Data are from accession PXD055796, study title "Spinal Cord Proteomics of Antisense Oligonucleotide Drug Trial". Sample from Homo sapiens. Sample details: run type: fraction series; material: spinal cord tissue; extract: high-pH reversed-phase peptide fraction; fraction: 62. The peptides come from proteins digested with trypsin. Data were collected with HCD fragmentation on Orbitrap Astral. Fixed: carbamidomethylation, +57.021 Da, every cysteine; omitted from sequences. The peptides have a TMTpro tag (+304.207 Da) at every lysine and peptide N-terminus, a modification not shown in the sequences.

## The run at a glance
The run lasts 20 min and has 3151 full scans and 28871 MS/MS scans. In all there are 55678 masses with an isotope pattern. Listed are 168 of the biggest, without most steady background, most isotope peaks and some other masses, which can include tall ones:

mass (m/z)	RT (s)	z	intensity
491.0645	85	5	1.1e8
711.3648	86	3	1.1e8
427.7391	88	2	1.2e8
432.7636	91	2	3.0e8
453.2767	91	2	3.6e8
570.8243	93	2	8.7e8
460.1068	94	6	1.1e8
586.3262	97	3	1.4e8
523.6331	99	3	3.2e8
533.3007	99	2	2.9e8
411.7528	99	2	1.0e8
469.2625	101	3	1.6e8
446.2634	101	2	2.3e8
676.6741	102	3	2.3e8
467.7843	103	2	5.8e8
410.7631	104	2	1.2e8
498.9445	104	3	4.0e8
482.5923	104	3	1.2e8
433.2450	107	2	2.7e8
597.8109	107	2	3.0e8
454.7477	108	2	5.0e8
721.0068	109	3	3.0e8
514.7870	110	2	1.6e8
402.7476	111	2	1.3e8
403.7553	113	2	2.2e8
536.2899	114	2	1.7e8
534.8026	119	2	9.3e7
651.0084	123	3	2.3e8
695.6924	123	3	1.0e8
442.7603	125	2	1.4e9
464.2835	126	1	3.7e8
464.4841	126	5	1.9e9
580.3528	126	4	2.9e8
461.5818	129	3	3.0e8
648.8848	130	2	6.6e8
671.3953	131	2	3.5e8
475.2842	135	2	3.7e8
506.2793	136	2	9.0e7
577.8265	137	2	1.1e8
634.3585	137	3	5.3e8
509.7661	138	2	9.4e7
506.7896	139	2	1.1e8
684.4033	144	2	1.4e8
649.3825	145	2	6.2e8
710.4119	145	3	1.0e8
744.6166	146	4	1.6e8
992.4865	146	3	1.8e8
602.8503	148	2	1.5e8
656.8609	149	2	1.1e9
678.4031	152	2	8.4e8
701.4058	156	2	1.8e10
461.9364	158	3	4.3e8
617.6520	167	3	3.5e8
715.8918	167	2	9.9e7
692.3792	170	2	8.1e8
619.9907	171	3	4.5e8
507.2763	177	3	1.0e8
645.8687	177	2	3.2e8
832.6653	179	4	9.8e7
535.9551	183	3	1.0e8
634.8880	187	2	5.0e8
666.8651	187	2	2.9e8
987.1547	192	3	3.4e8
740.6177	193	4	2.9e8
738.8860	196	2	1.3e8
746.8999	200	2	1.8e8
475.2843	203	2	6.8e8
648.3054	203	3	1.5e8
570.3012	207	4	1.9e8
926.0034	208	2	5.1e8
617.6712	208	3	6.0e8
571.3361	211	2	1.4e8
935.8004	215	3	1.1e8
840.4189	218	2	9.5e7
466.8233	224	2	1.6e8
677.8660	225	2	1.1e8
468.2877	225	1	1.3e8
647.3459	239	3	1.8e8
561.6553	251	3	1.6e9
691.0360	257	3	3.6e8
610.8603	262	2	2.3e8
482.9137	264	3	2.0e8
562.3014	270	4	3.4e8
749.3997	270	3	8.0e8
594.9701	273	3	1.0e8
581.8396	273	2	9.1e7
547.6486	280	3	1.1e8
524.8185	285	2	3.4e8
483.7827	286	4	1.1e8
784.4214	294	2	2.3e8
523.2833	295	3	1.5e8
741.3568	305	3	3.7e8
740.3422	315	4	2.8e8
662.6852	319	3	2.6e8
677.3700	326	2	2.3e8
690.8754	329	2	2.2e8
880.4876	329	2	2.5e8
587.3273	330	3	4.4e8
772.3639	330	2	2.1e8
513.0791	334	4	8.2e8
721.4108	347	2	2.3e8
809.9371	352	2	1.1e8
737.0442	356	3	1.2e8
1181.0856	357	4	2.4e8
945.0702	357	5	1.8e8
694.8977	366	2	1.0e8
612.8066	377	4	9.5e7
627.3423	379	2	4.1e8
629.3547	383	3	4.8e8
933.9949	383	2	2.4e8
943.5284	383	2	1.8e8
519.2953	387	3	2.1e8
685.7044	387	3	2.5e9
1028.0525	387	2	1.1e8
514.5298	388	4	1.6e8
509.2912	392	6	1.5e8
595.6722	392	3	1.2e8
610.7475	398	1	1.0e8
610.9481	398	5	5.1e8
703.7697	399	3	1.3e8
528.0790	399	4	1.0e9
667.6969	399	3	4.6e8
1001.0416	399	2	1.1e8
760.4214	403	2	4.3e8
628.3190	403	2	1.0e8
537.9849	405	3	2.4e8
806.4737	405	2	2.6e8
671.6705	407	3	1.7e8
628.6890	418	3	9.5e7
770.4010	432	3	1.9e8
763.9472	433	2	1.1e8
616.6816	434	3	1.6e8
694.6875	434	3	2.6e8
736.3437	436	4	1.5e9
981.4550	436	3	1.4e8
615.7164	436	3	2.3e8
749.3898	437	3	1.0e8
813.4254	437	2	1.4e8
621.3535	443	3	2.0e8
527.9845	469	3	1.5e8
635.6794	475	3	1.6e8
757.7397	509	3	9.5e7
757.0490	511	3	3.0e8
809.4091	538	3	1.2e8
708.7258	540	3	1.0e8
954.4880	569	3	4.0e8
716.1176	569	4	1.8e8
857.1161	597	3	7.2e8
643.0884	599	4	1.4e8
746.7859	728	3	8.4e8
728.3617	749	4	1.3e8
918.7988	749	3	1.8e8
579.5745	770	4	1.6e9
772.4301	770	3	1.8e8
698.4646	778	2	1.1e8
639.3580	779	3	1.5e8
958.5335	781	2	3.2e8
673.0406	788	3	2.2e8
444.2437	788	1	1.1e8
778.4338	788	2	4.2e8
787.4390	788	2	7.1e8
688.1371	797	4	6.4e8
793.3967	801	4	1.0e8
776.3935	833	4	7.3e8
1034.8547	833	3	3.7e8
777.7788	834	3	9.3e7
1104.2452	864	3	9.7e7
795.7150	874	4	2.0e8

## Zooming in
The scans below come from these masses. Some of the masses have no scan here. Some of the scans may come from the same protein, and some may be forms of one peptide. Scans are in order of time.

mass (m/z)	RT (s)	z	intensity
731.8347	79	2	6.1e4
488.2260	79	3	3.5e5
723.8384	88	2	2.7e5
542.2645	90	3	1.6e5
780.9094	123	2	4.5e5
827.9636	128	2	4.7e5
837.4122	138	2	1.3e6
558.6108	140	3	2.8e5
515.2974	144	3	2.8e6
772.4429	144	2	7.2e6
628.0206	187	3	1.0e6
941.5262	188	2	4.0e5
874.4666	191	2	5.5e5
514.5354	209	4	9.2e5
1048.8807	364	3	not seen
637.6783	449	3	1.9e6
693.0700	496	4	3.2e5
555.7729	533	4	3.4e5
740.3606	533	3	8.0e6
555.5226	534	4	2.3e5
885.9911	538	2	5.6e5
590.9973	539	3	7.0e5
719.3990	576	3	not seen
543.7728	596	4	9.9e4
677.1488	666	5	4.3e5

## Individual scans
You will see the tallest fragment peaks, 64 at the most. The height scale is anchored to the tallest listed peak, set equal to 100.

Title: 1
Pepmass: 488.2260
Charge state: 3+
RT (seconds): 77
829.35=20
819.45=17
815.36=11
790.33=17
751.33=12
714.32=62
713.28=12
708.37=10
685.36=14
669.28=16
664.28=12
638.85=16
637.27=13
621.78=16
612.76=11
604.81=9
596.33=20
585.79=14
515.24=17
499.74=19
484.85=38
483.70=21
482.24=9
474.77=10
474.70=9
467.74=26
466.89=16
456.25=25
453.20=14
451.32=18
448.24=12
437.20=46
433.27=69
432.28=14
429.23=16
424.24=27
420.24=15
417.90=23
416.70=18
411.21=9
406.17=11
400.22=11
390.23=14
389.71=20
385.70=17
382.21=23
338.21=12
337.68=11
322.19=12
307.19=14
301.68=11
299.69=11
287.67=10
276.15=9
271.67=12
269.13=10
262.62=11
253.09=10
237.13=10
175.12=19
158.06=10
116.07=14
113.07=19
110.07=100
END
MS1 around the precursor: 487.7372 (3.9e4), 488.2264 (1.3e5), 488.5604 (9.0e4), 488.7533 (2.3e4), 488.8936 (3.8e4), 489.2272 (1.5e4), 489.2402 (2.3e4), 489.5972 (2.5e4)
Ions assigned:
m/z 175.12: y1 +R
m/z 437.20: y3 +MM
m/z 433.27: b1 +Q
m/z 685.36: b3 +HD
m/z 416.70: b4^2 +M[Oxidation]
m/z 714.32: y6-CH4SO
m/z 829.35: y7-CH4SO
m/z 815.36: b4-NH3
m/z 466.89: parent-CH4SO^3
m/z 110.07: immonium H
Best match: QHDM[Oxidation]GHMMR, very high, 98%

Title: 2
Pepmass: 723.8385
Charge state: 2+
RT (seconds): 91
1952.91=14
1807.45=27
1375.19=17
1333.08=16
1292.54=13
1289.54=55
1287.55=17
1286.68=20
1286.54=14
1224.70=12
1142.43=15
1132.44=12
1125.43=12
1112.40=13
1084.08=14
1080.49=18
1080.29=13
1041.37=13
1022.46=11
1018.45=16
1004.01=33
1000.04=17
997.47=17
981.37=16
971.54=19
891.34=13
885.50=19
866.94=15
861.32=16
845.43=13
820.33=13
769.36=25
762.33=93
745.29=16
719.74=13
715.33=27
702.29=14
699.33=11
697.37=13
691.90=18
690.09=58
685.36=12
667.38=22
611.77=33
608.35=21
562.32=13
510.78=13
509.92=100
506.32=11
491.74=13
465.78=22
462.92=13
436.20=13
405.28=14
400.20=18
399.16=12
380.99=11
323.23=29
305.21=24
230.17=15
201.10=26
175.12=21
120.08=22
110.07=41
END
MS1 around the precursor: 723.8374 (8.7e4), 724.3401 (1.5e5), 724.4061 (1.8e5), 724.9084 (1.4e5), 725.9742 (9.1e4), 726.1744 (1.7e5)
Ions assigned:
m/z 175.12: y1 +R
m/z 762.33: y6
m/z 685.36: b3 +QHD
m/z 745.29: y6-NH3
m/z 400.20: b4-NH3^2
m/z 405.28: a1
m/z 715.33: parent-NH3^2
m/z 110.07: immonium H
m/z 305.21: tag ion
Best match: QHDMGHMMR, high, 85%

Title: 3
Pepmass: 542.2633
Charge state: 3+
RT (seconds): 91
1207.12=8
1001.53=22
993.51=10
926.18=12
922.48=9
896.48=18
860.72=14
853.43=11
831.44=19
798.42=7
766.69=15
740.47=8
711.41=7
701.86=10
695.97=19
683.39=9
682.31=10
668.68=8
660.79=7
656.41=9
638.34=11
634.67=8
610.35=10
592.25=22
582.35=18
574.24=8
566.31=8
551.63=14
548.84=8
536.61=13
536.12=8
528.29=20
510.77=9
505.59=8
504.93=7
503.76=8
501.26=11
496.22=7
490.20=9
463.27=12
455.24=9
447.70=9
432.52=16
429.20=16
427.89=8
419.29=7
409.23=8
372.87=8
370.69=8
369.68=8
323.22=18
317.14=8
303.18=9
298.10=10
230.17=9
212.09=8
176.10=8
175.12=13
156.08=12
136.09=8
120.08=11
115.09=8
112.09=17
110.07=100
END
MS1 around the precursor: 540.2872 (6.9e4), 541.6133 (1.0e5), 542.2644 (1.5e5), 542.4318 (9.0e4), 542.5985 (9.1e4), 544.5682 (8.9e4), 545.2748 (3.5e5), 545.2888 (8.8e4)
Ions assigned:
m/z 175.12: y1 +R
m/z 303.18: y2 +Q
m/z 592.25: y4 +CE
m/z 610.35: b3 +TGF
m/z 711.41: b4 +T
m/z 896.48: b6 +GQ
m/z 574.24: y4-H2O
m/z 582.35: a3
m/z 110.07: immonium H
m/z 112.09: immonium R-NH3
m/z 120.08: immonium F
Best match: TGFTGQHCEQR, very high, 99%

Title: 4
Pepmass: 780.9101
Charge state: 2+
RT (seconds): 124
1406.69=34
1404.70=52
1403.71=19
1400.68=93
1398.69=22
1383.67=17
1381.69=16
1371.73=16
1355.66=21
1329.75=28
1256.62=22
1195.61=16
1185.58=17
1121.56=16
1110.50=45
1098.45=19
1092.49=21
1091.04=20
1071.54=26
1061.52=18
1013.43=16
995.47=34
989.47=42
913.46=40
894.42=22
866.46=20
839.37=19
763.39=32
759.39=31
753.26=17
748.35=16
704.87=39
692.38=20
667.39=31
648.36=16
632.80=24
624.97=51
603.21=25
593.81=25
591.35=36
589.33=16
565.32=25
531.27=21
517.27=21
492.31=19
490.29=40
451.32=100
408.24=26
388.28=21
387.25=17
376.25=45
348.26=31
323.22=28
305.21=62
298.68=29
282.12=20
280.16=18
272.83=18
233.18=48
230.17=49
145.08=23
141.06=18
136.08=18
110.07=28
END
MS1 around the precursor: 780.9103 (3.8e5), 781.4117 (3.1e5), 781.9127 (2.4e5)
Ions assigned:
m/z 451.32: y1 +K
m/z 667.39: y3 +TD
m/z 913.46: y5 +MD
m/z 1071.54: y7 +TG
m/z 1185.58: y8 +N
m/z 376.25: b1 +A
m/z 490.29: b2 +N
m/z 591.35: b3 +T
m/z 648.36: b4 +G
m/z 894.42: b6 +MD
m/z 995.47: b7 +T
m/z 1110.50: b8 +D
m/z 1092.49: b8-H2O
m/z 348.26: a1
m/z 305.21: tag ion
Best match: ANTGMDTDK, very high, 99%

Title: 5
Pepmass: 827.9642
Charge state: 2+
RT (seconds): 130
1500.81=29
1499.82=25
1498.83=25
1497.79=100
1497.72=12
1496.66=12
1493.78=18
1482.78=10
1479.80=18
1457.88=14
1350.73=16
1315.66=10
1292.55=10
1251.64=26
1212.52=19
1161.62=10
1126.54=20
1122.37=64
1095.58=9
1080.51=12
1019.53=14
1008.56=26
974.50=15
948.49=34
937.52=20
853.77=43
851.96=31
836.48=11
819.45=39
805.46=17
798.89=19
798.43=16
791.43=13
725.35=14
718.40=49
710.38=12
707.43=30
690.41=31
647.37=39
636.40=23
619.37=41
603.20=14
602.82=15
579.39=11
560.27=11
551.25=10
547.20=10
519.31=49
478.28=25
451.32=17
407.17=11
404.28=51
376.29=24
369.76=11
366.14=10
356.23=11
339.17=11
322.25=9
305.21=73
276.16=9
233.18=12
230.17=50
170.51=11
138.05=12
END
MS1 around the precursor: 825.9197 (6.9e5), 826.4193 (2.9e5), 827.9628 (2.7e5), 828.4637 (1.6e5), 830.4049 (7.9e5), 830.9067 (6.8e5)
Ions assigned:
m/z 451.32: y1 +K
m/z 636.40: y3 +GQ
m/z 707.43: y4 +A
m/z 836.48: y5 +E
m/z 937.52: y6 +T
m/z 1008.56: y7 +A
m/z 1251.64: y9 +DQ
m/z 404.28: b1 +V
m/z 519.31: b2 +D
m/z 647.37: b3 +Q
m/z 718.40: b4 +A
m/z 819.45: b5 +T
m/z 948.49: b6 +E
m/z 1019.53: b7 +A
m/z 690.41: y4-NH3
m/z 376.29: a1
m/z 619.37: a3
m/z 305.21: tag ion
Best match: VDQATEAGQK, very high, 99%

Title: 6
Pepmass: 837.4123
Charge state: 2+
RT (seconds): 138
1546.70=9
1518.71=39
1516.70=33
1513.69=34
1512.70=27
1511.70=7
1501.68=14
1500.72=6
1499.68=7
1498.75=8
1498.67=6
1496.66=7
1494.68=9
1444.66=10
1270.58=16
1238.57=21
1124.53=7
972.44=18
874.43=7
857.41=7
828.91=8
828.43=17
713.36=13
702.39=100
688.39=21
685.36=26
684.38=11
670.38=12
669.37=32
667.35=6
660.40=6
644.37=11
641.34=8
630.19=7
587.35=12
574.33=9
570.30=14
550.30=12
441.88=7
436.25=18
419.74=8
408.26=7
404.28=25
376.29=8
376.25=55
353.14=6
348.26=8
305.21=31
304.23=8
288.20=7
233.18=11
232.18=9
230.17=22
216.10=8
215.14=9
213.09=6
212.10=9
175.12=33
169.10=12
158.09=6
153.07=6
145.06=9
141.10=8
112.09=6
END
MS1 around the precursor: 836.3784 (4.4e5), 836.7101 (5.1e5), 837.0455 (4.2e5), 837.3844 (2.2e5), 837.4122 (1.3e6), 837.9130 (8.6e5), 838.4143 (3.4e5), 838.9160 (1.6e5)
Ions assigned:
m/z 175.12: y1 +R
m/z 288.20: y2 +I
m/z 574.33: y5 +GQT
m/z 702.39: y6 +Q
m/z 874.43: y8 +GD
m/z 1124.53: y10 +YS
m/z 1238.57: y11 +N
m/z 436.25: b1 +M
m/z 713.36: b3 +NY
m/z 857.41: b5 +SG
m/z 972.44: b6 +D
m/z 158.09: y1-NH3
m/z 684.38: y6-H2O
m/z 408.26: a1
m/z 685.36: a3
m/z 828.91: parent-NH3^2
m/z 112.09: immonium R-NH3
m/z 305.21: tag ion
Best match: MNYSGDQGQTIR, very high, 99%

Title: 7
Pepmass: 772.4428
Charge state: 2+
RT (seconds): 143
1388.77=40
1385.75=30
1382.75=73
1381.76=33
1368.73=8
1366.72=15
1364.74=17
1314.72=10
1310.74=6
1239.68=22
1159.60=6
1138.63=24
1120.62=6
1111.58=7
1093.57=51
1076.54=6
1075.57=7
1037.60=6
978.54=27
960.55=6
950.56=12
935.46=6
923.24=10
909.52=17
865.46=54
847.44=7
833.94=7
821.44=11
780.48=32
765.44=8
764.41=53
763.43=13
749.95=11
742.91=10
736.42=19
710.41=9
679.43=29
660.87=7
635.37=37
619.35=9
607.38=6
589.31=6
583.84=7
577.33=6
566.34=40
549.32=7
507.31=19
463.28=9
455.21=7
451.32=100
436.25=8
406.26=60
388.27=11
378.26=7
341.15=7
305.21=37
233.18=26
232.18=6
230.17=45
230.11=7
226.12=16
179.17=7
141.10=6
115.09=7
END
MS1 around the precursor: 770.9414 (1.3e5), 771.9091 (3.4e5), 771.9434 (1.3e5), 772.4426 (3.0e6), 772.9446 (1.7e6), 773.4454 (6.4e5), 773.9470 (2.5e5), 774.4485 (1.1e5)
Ions assigned:
m/z 451.32: y1 +K
m/z 566.34: y2 +D
m/z 679.43: y3 +I
m/z 780.48: y4 +T
m/z 909.52: y5 +E
m/z 1138.63: y7 +TQ
m/z 406.26: b1 +T
m/z 507.31: b2 +T
m/z 635.37: b3 +Q
m/z 764.41: b4 +E
m/z 865.46: b5 +T
m/z 978.54: b6 +I
m/z 1093.57: b7 +D
m/z 549.32: y2-NH3
m/z 1120.62: y7-H2O
m/z 847.44: b5-H2O
m/z 1075.57: b7-H2O
m/z 1076.54: b7-NH3
m/z 378.26: a1
m/z 607.38: a3
m/z 736.42: a4
m/z 763.43: parent-H2O^2
m/z 230.11: internal-TQ
m/z 305.21: tag ion
Best match: TTQETIDK, very high, 99%

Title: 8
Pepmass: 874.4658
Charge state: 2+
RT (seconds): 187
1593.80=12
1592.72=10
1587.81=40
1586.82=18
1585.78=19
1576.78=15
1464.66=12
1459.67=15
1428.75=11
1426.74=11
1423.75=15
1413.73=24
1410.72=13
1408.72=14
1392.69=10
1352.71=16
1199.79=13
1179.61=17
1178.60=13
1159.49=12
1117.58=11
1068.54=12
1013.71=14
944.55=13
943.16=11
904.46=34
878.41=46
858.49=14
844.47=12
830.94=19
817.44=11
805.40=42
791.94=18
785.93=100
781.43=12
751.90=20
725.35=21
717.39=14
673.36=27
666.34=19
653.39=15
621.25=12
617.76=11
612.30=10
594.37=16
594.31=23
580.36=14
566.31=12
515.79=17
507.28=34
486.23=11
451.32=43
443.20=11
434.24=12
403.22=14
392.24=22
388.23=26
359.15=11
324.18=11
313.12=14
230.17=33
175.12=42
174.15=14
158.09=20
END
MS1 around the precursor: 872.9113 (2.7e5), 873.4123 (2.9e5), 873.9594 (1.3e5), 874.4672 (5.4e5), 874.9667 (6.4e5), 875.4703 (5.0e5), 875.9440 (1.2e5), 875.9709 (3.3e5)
Ions assigned:
m/z 451.32: y1 +K
m/z 580.36: y2 +E
m/z 844.47: y4 +YT
m/z 392.24: b1 +S
m/z 507.28: b2 +D
m/z 594.31: b3 +S
m/z 805.40: b5 +PN
m/z 904.46: b6 +V
m/z 673.36: b4-H2O
m/z 566.31: a3
Best match: SDSPNVYTEK, very high, 99%

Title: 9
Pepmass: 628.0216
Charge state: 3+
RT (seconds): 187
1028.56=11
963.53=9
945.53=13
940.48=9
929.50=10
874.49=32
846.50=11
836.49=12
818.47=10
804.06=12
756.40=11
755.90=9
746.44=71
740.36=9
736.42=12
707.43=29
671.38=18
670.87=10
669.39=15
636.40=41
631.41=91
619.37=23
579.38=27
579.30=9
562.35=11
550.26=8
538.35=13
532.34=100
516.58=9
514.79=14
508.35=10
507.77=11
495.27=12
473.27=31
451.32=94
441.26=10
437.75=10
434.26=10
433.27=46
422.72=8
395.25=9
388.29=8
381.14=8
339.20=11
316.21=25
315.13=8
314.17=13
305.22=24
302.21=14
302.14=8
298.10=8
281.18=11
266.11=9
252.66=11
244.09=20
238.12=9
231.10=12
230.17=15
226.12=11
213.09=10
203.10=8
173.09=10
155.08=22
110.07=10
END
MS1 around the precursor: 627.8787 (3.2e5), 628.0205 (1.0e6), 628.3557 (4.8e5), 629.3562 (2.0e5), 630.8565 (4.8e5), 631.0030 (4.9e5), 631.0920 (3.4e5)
Compared with scan 5, this peptide measures about 227.13 Da heavier. The peaks in common include that scan's y1, y3, y4 and y5. Shifted by that mass: that scan's b1 to 631.41 (b3 here), b2 to 746.44 (b4 here), b3 to 874.49 (b5 here), b4 to 945.53 (b6 here).
Ions assigned:
m/z 451.32: y1 +K
m/z 579.38: y2 +Q
m/z 636.40: y3 +G
m/z 707.43: y4 +A
m/z 836.49: y5 +E
m/z 433.27: b1 +Q
m/z 532.34: b2 +V
m/z 631.41: b3 +V
m/z 746.44: b4 +D
m/z 874.49: b5 +Q
m/z 945.53: b6 +A
m/z 562.35: y2-NH3
m/z 619.37: y3-NH3
m/z 818.47: y5-H2O
m/z 1028.56: b7-H2O
m/z 846.50: a5
m/z 155.08: internal-AT-H2O
m/z 173.09: internal-AT
m/z 203.10: internal-TE-CO
m/z 213.09: internal-TE-H2O
m/z 231.10: internal-TE
m/z 244.09: internal-DQ
m/z 302.14: internal-ATE
m/z 314.17: internal-VVD
m/z 315.13: internal-DQA
Best match: QVVDQATEAGQK, very high, 99%

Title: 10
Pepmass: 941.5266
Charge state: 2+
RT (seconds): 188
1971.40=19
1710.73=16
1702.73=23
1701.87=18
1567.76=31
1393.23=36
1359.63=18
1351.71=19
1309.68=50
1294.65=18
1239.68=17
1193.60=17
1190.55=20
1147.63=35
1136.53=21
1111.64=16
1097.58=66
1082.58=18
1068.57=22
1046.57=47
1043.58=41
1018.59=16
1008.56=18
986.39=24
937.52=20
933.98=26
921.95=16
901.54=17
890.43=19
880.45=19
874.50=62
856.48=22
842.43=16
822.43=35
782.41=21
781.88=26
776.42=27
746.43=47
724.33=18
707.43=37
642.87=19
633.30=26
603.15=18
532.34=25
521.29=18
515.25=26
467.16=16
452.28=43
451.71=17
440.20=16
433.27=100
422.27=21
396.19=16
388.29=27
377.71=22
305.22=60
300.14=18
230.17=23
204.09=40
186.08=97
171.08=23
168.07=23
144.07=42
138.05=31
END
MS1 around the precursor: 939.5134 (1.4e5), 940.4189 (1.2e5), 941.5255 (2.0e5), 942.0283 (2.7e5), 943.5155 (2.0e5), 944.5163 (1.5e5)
Same neutral mass as scan 9, in a different charge state and at about the same time. Recurring here: scan 9's b1, b2, b4, b5 and y4.
Ions assigned:
m/z 707.43: y4
m/z 937.52: y6 +TE
m/z 1008.56: y7 +A
m/z 433.27: b1 +Q
m/z 532.34: b2 +V
m/z 746.43: b4 +VD
m/z 874.50: b5 +Q
m/z 1046.57: b7 +AT
m/z 856.48: b5-H2O
m/z 1018.59: a7
Best match: QVVDQATEAGQK, very high, 99%

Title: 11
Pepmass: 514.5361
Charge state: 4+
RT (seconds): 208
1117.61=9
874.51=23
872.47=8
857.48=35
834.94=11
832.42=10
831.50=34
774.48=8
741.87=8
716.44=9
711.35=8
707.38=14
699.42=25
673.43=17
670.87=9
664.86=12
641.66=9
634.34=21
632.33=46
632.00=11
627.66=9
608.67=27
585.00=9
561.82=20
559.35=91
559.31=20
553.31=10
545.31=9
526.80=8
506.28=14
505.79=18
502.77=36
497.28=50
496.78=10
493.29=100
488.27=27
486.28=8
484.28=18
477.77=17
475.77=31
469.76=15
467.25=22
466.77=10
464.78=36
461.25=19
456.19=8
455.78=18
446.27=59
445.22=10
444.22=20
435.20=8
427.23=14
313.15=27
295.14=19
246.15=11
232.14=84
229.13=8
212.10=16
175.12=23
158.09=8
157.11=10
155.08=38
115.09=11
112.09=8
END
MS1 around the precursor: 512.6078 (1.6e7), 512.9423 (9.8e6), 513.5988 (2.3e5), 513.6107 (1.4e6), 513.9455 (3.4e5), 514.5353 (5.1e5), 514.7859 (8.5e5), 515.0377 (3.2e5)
Ions assigned:
m/z 175.12: y1 +R
m/z 232.14: y2 +G
m/z 444.22: y4 +PD
m/z 469.76: y8^2
m/z 561.82: y10^2 +AL
m/z 467.25: b5^2
m/z 502.77: b6^2 +A
m/z 1117.61: b7 +L
m/z 559.31: b7^2
m/z 608.67: b13^3
m/z 157.11: y1-H2O
m/z 158.09: y1-NH3
m/z 711.35: y6-NH3
m/z 461.25: y8-NH3^2
m/z 553.31: y10-NH3^2
m/z 707.38: internal-PLQRPD
m/z 112.09: immonium R-NH3
Best match: IRDEDALPLQRPDGR, moderate, 80%

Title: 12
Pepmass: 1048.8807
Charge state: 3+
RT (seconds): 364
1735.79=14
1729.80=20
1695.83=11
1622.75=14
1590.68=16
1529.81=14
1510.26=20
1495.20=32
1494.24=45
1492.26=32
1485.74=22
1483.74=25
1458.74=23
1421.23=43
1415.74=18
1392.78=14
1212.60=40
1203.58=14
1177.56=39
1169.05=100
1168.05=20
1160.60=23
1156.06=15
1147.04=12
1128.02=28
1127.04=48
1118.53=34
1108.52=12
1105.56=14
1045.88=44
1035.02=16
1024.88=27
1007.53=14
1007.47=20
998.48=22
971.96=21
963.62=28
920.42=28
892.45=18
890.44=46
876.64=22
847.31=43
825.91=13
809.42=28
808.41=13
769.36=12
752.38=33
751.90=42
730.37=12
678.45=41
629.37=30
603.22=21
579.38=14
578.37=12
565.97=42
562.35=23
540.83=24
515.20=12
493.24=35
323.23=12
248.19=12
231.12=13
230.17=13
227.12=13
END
Ions assigned:
m/z 579.38: y2 +QK
m/z 678.45: y3 +V
m/z 963.62: y6 +ATI
m/z 1160.60: y15^2
m/z 629.37: b7^2
m/z 890.44: b11^2
m/z 998.48: b13^2 +ES
m/z 1127.04: b16^2 +DAA
m/z 1177.56: b17^2 +T
m/z 562.35: y2-NH3
m/z 1118.53: b16-NH3^2
m/z 1169.05: b17-NH3^2
Best match: TGSTSSKEDDYESDAATIVQK, high, 90%

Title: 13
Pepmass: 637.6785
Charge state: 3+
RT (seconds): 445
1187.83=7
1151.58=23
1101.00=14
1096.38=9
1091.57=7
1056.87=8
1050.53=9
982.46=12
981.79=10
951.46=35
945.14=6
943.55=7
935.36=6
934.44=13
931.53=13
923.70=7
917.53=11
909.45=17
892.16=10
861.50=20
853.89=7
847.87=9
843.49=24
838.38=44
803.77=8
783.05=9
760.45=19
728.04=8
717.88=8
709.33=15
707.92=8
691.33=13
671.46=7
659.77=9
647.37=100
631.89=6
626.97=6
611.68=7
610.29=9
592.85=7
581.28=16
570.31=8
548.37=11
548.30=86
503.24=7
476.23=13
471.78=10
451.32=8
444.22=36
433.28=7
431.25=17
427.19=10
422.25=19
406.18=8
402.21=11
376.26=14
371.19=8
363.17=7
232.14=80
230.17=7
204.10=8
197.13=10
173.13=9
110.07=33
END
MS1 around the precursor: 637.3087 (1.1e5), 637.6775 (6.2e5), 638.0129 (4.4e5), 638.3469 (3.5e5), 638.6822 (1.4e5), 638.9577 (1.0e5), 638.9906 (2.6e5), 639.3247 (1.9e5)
Ions assigned:
m/z 232.14: y2 +GR
m/z 444.22: y4 +PD
m/z 581.28: y5 +H
m/z 709.33: y6 +Q
m/z 838.38: y7 +E
m/z 951.46: y8 +L
m/z 476.23: y8^2
m/z 1050.53: y9 +V
m/z 1151.58: y10 +T
m/z 548.30: b3 +AGD
m/z 647.37: b4 +V
m/z 760.45: b5 +I
m/z 861.50: b6 +T
m/z 427.19: y4-NH3
m/z 691.33: y6-H2O
m/z 934.44: y8-NH3
m/z 843.49: b6-H2O
m/z 363.17: internal-QHP
m/z 371.19: internal-LEQ
m/z 110.07: immonium H
Best match: AGDVITVLEQHPDGR, very high, 99%

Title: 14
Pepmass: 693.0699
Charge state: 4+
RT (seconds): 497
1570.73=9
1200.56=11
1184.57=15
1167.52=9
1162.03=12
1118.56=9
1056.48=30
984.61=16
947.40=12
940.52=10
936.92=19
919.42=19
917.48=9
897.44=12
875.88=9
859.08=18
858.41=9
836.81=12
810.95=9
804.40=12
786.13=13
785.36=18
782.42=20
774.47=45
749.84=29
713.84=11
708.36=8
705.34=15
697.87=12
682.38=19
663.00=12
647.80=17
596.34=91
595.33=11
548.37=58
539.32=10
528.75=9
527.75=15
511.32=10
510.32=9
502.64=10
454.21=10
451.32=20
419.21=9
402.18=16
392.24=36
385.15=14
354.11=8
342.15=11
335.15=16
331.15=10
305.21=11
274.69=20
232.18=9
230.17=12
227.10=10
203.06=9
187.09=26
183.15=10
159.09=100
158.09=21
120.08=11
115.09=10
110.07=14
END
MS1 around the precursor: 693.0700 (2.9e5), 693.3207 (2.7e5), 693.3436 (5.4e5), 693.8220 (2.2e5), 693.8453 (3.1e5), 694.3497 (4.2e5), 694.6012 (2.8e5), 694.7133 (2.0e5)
Ions assigned:
m/z 335.15: y2 +CR
m/z 705.34: y5 +QEL
m/z 804.40: y6 +V
m/z 919.42: y7 +D
m/z 1056.48: y8 +H
m/z 528.75: y8^2
m/z 1184.57: y9 +Q
m/z 749.84: y11^2 +WQ
m/z 785.36: y12^2 +A
m/z 936.92: y15^2 +SSE
m/z 392.24: b1 +S
m/z 539.32: b2 +F
m/z 596.34: b3 +G
m/z 782.42: b4 +W
m/z 897.44: b5 +D
m/z 1200.56: b8 +SSE
m/z 158.09: y1-NH3
m/z 1167.52: y9-NH3
m/z 647.80: y10-H2O^2
m/z 511.32: a2
m/z 110.07: immonium H
m/z 120.08: immonium F
m/z 159.09: immonium W
m/z 305.21: tag ion
Best match: SFGWDSSEAWQQHDVQELCR, very high, 99%

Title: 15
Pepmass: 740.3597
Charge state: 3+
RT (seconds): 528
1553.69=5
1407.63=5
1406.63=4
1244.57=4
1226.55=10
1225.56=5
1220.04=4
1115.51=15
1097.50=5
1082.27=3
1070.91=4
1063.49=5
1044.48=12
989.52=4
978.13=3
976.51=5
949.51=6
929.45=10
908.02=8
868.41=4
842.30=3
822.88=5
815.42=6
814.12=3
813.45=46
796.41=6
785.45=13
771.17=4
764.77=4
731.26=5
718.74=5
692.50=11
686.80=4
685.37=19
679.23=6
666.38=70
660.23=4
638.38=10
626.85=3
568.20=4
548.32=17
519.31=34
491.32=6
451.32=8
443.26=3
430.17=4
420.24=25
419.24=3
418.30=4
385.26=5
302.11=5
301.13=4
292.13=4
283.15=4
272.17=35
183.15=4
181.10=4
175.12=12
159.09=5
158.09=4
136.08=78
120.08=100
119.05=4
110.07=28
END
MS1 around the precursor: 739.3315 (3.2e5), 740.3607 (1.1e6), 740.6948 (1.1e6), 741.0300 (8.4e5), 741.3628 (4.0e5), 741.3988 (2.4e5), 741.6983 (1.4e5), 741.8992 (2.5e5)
Ions assigned:
m/z 175.12: y1 +R
m/z 272.17: y2 +P
m/z 385.26: y3 +I
m/z 548.32: y4 +Y
m/z 685.37: y5 +H
m/z 929.45: y7 +DE
m/z 1044.48: y8 +D
m/z 1115.51: y9 +A
m/z 1406.63: y11 +YQ
m/z 1553.69: y12 +F
m/z 420.24: b1 +D
m/z 519.31: b2 +V
m/z 666.38: b3 +F
m/z 813.45: b4 +F
m/z 976.51: b5 +Y
m/z 158.09: y1-NH3
m/z 796.41: y6-H2O
m/z 1097.50: y9-H2O
m/z 1225.56: y10-H2O
m/z 1226.55: y10-NH3
m/z 491.32: a2
m/z 638.38: a3
m/z 785.45: a4
m/z 292.13: internal-YQ
m/z 301.13: internal-HY
m/z 110.07: immonium H
m/z 120.08: immonium F
m/z 136.08: immonium Y
m/z 1407.63: y11 M+1
Best match: DVFFYQADDEHYIPR, very high, 99%

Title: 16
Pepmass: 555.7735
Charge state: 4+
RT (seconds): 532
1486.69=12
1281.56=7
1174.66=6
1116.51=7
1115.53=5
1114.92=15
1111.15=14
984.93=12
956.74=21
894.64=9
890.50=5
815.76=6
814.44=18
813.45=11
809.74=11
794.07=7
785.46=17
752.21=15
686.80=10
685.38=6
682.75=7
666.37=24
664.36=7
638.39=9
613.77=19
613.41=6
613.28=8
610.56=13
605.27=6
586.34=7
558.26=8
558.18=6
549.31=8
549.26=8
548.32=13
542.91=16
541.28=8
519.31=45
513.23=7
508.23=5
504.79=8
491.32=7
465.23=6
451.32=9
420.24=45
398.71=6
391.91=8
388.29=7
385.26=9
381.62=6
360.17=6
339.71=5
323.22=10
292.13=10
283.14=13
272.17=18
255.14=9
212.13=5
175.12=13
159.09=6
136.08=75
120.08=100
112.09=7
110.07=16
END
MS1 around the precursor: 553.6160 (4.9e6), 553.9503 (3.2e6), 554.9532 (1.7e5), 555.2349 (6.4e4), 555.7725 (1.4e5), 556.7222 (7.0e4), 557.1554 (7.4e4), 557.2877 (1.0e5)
Ions assigned:
m/z 175.12: y1 +R
m/z 272.17: y2 +P
m/z 548.32: y4 +YI
m/z 685.38: y5 +H
m/z 465.23: y7^2 +DE
m/z 558.26: y9^2 +AD
m/z 420.24: b1 +D
m/z 519.31: b2 +V
m/z 666.37: b3 +F
m/z 813.45: b4 +F
m/z 255.14: y2-NH3
m/z 398.71: y6-H2O^2
m/z 549.26: y9-H2O^2
m/z 613.28: y10-H2O^2
m/z 613.77: y10-NH3^2
m/z 491.32: a2
m/z 638.39: a3
m/z 292.13: internal-YQ
m/z 110.07: immonium H
m/z 112.09: immonium R-NH3
m/z 120.08: immonium F
m/z 136.08: immonium Y
Best match: DVFFYQADDEHYIPR via the M+1 peak, very high, 99%

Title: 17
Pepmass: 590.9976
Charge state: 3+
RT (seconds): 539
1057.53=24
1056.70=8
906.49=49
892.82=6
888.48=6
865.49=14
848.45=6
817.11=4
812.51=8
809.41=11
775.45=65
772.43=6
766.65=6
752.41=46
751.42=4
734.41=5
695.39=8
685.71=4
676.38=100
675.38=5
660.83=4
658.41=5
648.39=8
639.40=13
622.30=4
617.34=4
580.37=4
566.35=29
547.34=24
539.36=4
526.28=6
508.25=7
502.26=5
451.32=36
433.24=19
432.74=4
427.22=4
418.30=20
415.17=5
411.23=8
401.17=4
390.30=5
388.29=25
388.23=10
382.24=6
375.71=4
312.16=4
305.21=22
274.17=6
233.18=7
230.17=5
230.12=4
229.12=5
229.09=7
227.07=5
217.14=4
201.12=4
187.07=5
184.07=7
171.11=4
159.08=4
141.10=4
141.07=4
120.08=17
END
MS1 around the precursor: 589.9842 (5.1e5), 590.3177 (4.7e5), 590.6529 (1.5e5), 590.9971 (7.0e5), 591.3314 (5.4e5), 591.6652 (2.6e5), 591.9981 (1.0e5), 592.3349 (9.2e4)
Ions assigned:
m/z 451.32: y1 +K
m/z 566.35: y2 +D
m/z 695.39: y3 +E
m/z 752.41: y4 +G
m/z 865.49: y5 +I
m/z 433.24: y5^2
m/z 418.30: b1 +I
m/z 547.34: b2 +E
m/z 676.38: b3 +E
m/z 775.45: b4 +V
m/z 906.49: b5 +M
m/z 734.41: y4-H2O
m/z 848.45: y5-NH3
m/z 888.48: b5-H2O
m/z 390.30: a1
m/z 648.39: a3
m/z 159.08: internal-GE-CO
m/z 171.11: internal-IG
m/z 187.07: internal-GE
m/z 305.21: tag ion
Best match: IEEVMIGEDK, very high, 99%

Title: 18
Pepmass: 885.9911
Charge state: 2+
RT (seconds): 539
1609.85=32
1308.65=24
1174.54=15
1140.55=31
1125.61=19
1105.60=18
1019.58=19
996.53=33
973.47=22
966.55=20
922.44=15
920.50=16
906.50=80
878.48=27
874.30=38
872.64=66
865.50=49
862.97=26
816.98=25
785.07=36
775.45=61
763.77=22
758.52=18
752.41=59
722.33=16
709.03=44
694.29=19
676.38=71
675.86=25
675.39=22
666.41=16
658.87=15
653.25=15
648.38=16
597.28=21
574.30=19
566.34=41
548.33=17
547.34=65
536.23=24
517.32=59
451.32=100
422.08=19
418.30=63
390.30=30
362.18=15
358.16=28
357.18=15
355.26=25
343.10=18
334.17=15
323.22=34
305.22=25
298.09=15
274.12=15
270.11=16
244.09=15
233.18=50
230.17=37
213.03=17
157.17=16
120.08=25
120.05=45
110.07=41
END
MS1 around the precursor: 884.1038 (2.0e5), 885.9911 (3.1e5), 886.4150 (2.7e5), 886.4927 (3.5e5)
The same neutral mass as scan 17, in a different charge state and at about the same time. Recurring here: scan 17's b1, b2, b3, b4, y1, y2, y4 and y5.
Ions assigned:
m/z 451.32: y1 +K
m/z 566.34: y2 +D
m/z 752.41: y4 +GE
m/z 865.50: y5 +I
m/z 996.53: y6 +M
m/z 418.30: b1 +I
m/z 547.34: b2 +E
m/z 676.38: b3 +E
m/z 775.45: b4 +V
m/z 1019.58: b6 +MI
m/z 390.30: a1
m/z 648.38: a3
m/z 358.16: internal-EEV
m/z 305.22: tag ion
Best match: IEEVMIGEDK, very high, 99%

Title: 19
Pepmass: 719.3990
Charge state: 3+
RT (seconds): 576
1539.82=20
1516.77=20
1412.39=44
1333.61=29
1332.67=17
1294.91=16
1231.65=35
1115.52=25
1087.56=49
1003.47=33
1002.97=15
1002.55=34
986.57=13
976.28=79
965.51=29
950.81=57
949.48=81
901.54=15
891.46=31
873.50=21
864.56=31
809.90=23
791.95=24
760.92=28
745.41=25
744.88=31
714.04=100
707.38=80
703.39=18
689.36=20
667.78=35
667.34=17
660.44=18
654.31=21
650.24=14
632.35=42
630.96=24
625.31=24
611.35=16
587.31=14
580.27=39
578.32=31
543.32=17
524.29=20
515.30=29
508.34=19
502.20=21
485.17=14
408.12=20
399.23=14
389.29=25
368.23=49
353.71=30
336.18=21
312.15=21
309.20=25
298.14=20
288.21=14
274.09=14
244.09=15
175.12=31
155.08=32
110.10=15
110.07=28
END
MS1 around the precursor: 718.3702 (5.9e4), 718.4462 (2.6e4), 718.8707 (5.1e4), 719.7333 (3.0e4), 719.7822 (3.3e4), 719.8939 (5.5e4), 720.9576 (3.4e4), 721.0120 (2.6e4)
Ions assigned:
m/z 175.12: y1 +R
m/z 288.21: y2 +L
m/z 873.50: y7
m/z 1002.55: y8 +E
m/z 1539.82: y13
m/z 399.23: y3-H2O
m/z 110.07: immonium H
Best match: IQAEISAHELTLEELR, high, 90%

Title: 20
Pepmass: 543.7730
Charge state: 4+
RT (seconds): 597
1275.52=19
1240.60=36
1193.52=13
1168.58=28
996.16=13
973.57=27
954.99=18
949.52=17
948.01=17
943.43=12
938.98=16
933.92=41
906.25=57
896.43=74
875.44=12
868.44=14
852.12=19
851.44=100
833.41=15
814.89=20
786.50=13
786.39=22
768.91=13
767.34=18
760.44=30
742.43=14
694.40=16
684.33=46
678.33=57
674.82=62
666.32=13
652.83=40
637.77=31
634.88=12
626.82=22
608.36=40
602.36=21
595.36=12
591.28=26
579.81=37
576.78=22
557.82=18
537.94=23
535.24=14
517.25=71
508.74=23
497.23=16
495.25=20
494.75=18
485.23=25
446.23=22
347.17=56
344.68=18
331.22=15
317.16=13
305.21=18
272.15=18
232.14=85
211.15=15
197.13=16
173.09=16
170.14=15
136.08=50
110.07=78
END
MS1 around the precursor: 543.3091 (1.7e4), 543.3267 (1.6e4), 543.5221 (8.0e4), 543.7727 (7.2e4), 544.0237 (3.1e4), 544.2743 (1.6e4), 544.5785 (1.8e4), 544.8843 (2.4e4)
Ions assigned: none
Best match: unidentified

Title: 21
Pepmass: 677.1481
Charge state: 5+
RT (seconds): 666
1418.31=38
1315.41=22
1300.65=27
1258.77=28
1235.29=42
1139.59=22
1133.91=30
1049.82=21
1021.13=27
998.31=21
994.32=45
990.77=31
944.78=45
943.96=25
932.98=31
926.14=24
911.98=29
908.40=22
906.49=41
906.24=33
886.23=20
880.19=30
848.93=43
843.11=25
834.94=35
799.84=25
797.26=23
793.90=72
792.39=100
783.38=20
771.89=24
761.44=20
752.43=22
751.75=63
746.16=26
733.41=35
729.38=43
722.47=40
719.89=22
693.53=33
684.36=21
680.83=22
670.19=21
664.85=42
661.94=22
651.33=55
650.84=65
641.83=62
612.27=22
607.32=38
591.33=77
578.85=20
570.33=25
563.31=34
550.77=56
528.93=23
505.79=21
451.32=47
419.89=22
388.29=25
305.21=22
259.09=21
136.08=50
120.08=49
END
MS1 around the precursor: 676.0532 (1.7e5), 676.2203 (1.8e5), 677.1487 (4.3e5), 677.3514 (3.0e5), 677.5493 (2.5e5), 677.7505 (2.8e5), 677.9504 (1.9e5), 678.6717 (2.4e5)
Ions assigned:
m/z 451.32: y1 +K
m/z 591.33: y8^2
m/z 664.85: y9^2 +F
m/z 729.38: y10^2 +E
m/z 793.90: y11^2 +E
m/z 550.77: b7^2
m/z 607.32: b8^2 +I
m/z 1300.65: b9 +S
m/z 650.84: b9^2
m/z 792.39: b12^2 +PEG
m/z 848.93: b13^2 +I
m/z 641.83: b9-H2O^2
m/z 783.38: b12-H2O^2
m/z 120.08: immonium F
m/z 305.21: tag ion
Best match: QLCAEHGISPEGIVEEFATEGTDRK, high, 90%

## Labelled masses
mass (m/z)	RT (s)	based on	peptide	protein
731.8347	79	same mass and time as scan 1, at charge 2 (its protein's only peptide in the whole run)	QHDM[Oxidation]GHMMR	FN1 (rests on one peptide)
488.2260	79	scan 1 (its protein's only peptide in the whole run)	QHDM[Oxidation]GHMMR	FN1 (rests on one peptide)
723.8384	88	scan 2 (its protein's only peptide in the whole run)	QHDMGHMMR	FN1 (rests on one peptide)
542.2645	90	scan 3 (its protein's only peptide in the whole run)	TGFTGQHCEQR	MEGF11 (rests on one peptide)
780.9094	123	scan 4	ANTGMDTDK	CCT2
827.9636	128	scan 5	VDQATEAGQK	ADIRF
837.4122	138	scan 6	MNYSGDQGQTIR	UBR4
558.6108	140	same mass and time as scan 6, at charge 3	MNYSGDQGQTIR	UBR4
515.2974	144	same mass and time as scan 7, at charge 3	TTQETIDK	ADIRF
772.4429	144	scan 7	TTQETIDK	ADIRF
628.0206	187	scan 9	QVVDQATEAGQK	ADIRF
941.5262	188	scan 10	QVVDQATEAGQK	ADIRF
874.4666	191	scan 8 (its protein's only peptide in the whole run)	SDSPNVYTEK	CCPG1 (rests on one peptide)
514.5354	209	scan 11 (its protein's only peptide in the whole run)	IRDEDALPLQRPDGR (uncertain)	REEP2, if the peptide is right (rests on one peptide)
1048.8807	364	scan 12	TGSTSSKEDDYESDAATIVQK	UBR4
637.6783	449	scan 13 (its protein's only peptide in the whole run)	AGDVITVLEQHPDGR	CASKIN2 (rests on one peptide)
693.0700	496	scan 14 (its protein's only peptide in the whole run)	SFGWDSSEAWQQHDVQELCR	USP47 (rests on one peptide)
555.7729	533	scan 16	DVFFYQADDEHYIPR via the M+1 peak	TUBG1 (or a close relative)
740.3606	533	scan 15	DVFFYQADDEHYIPR	TUBG1 (or a close relative)
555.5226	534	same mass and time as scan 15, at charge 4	DVFFYQADDEHYIPR	TUBG1 (or a close relative)
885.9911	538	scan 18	IEEVMIGEDK	CCT2
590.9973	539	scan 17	IEEVMIGEDK	CCT2
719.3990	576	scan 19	IQAEISAHELTLEELR	UTRN
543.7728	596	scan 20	unassigned	-
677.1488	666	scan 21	QLCAEHGISPEGIVEEFATEGTDRK	TUBG1 (or a close relative)

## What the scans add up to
- Scans 4, 17 and 18: 2 peptides of T-complex protein 1 subunit beta (CCT2, P78371). These scans cover residues 240-248 and 349-358 of its 535 residues.
- Scans 5, 7, 9 and 10: 3 peptides of Adipogenesis regulatory factor (ADIRF, Q15847). These scans cover residues 30-41 and 49-56 of its 76 residues.
- Scans 6 and 12: 2 peptides of E3 ubiquitin-protein ligase UBR4 (UBR4, Q5T4S7). These scans cover residues 360-380 and 1875-1886 of its 5183 residues.
- Scans 15, 16 and 21: 2 peptides of Tubulin gamma-1 chain (TUBG1, P23258). These scans cover residues 24-63 of its 451 residues. Each could also come from a close relative.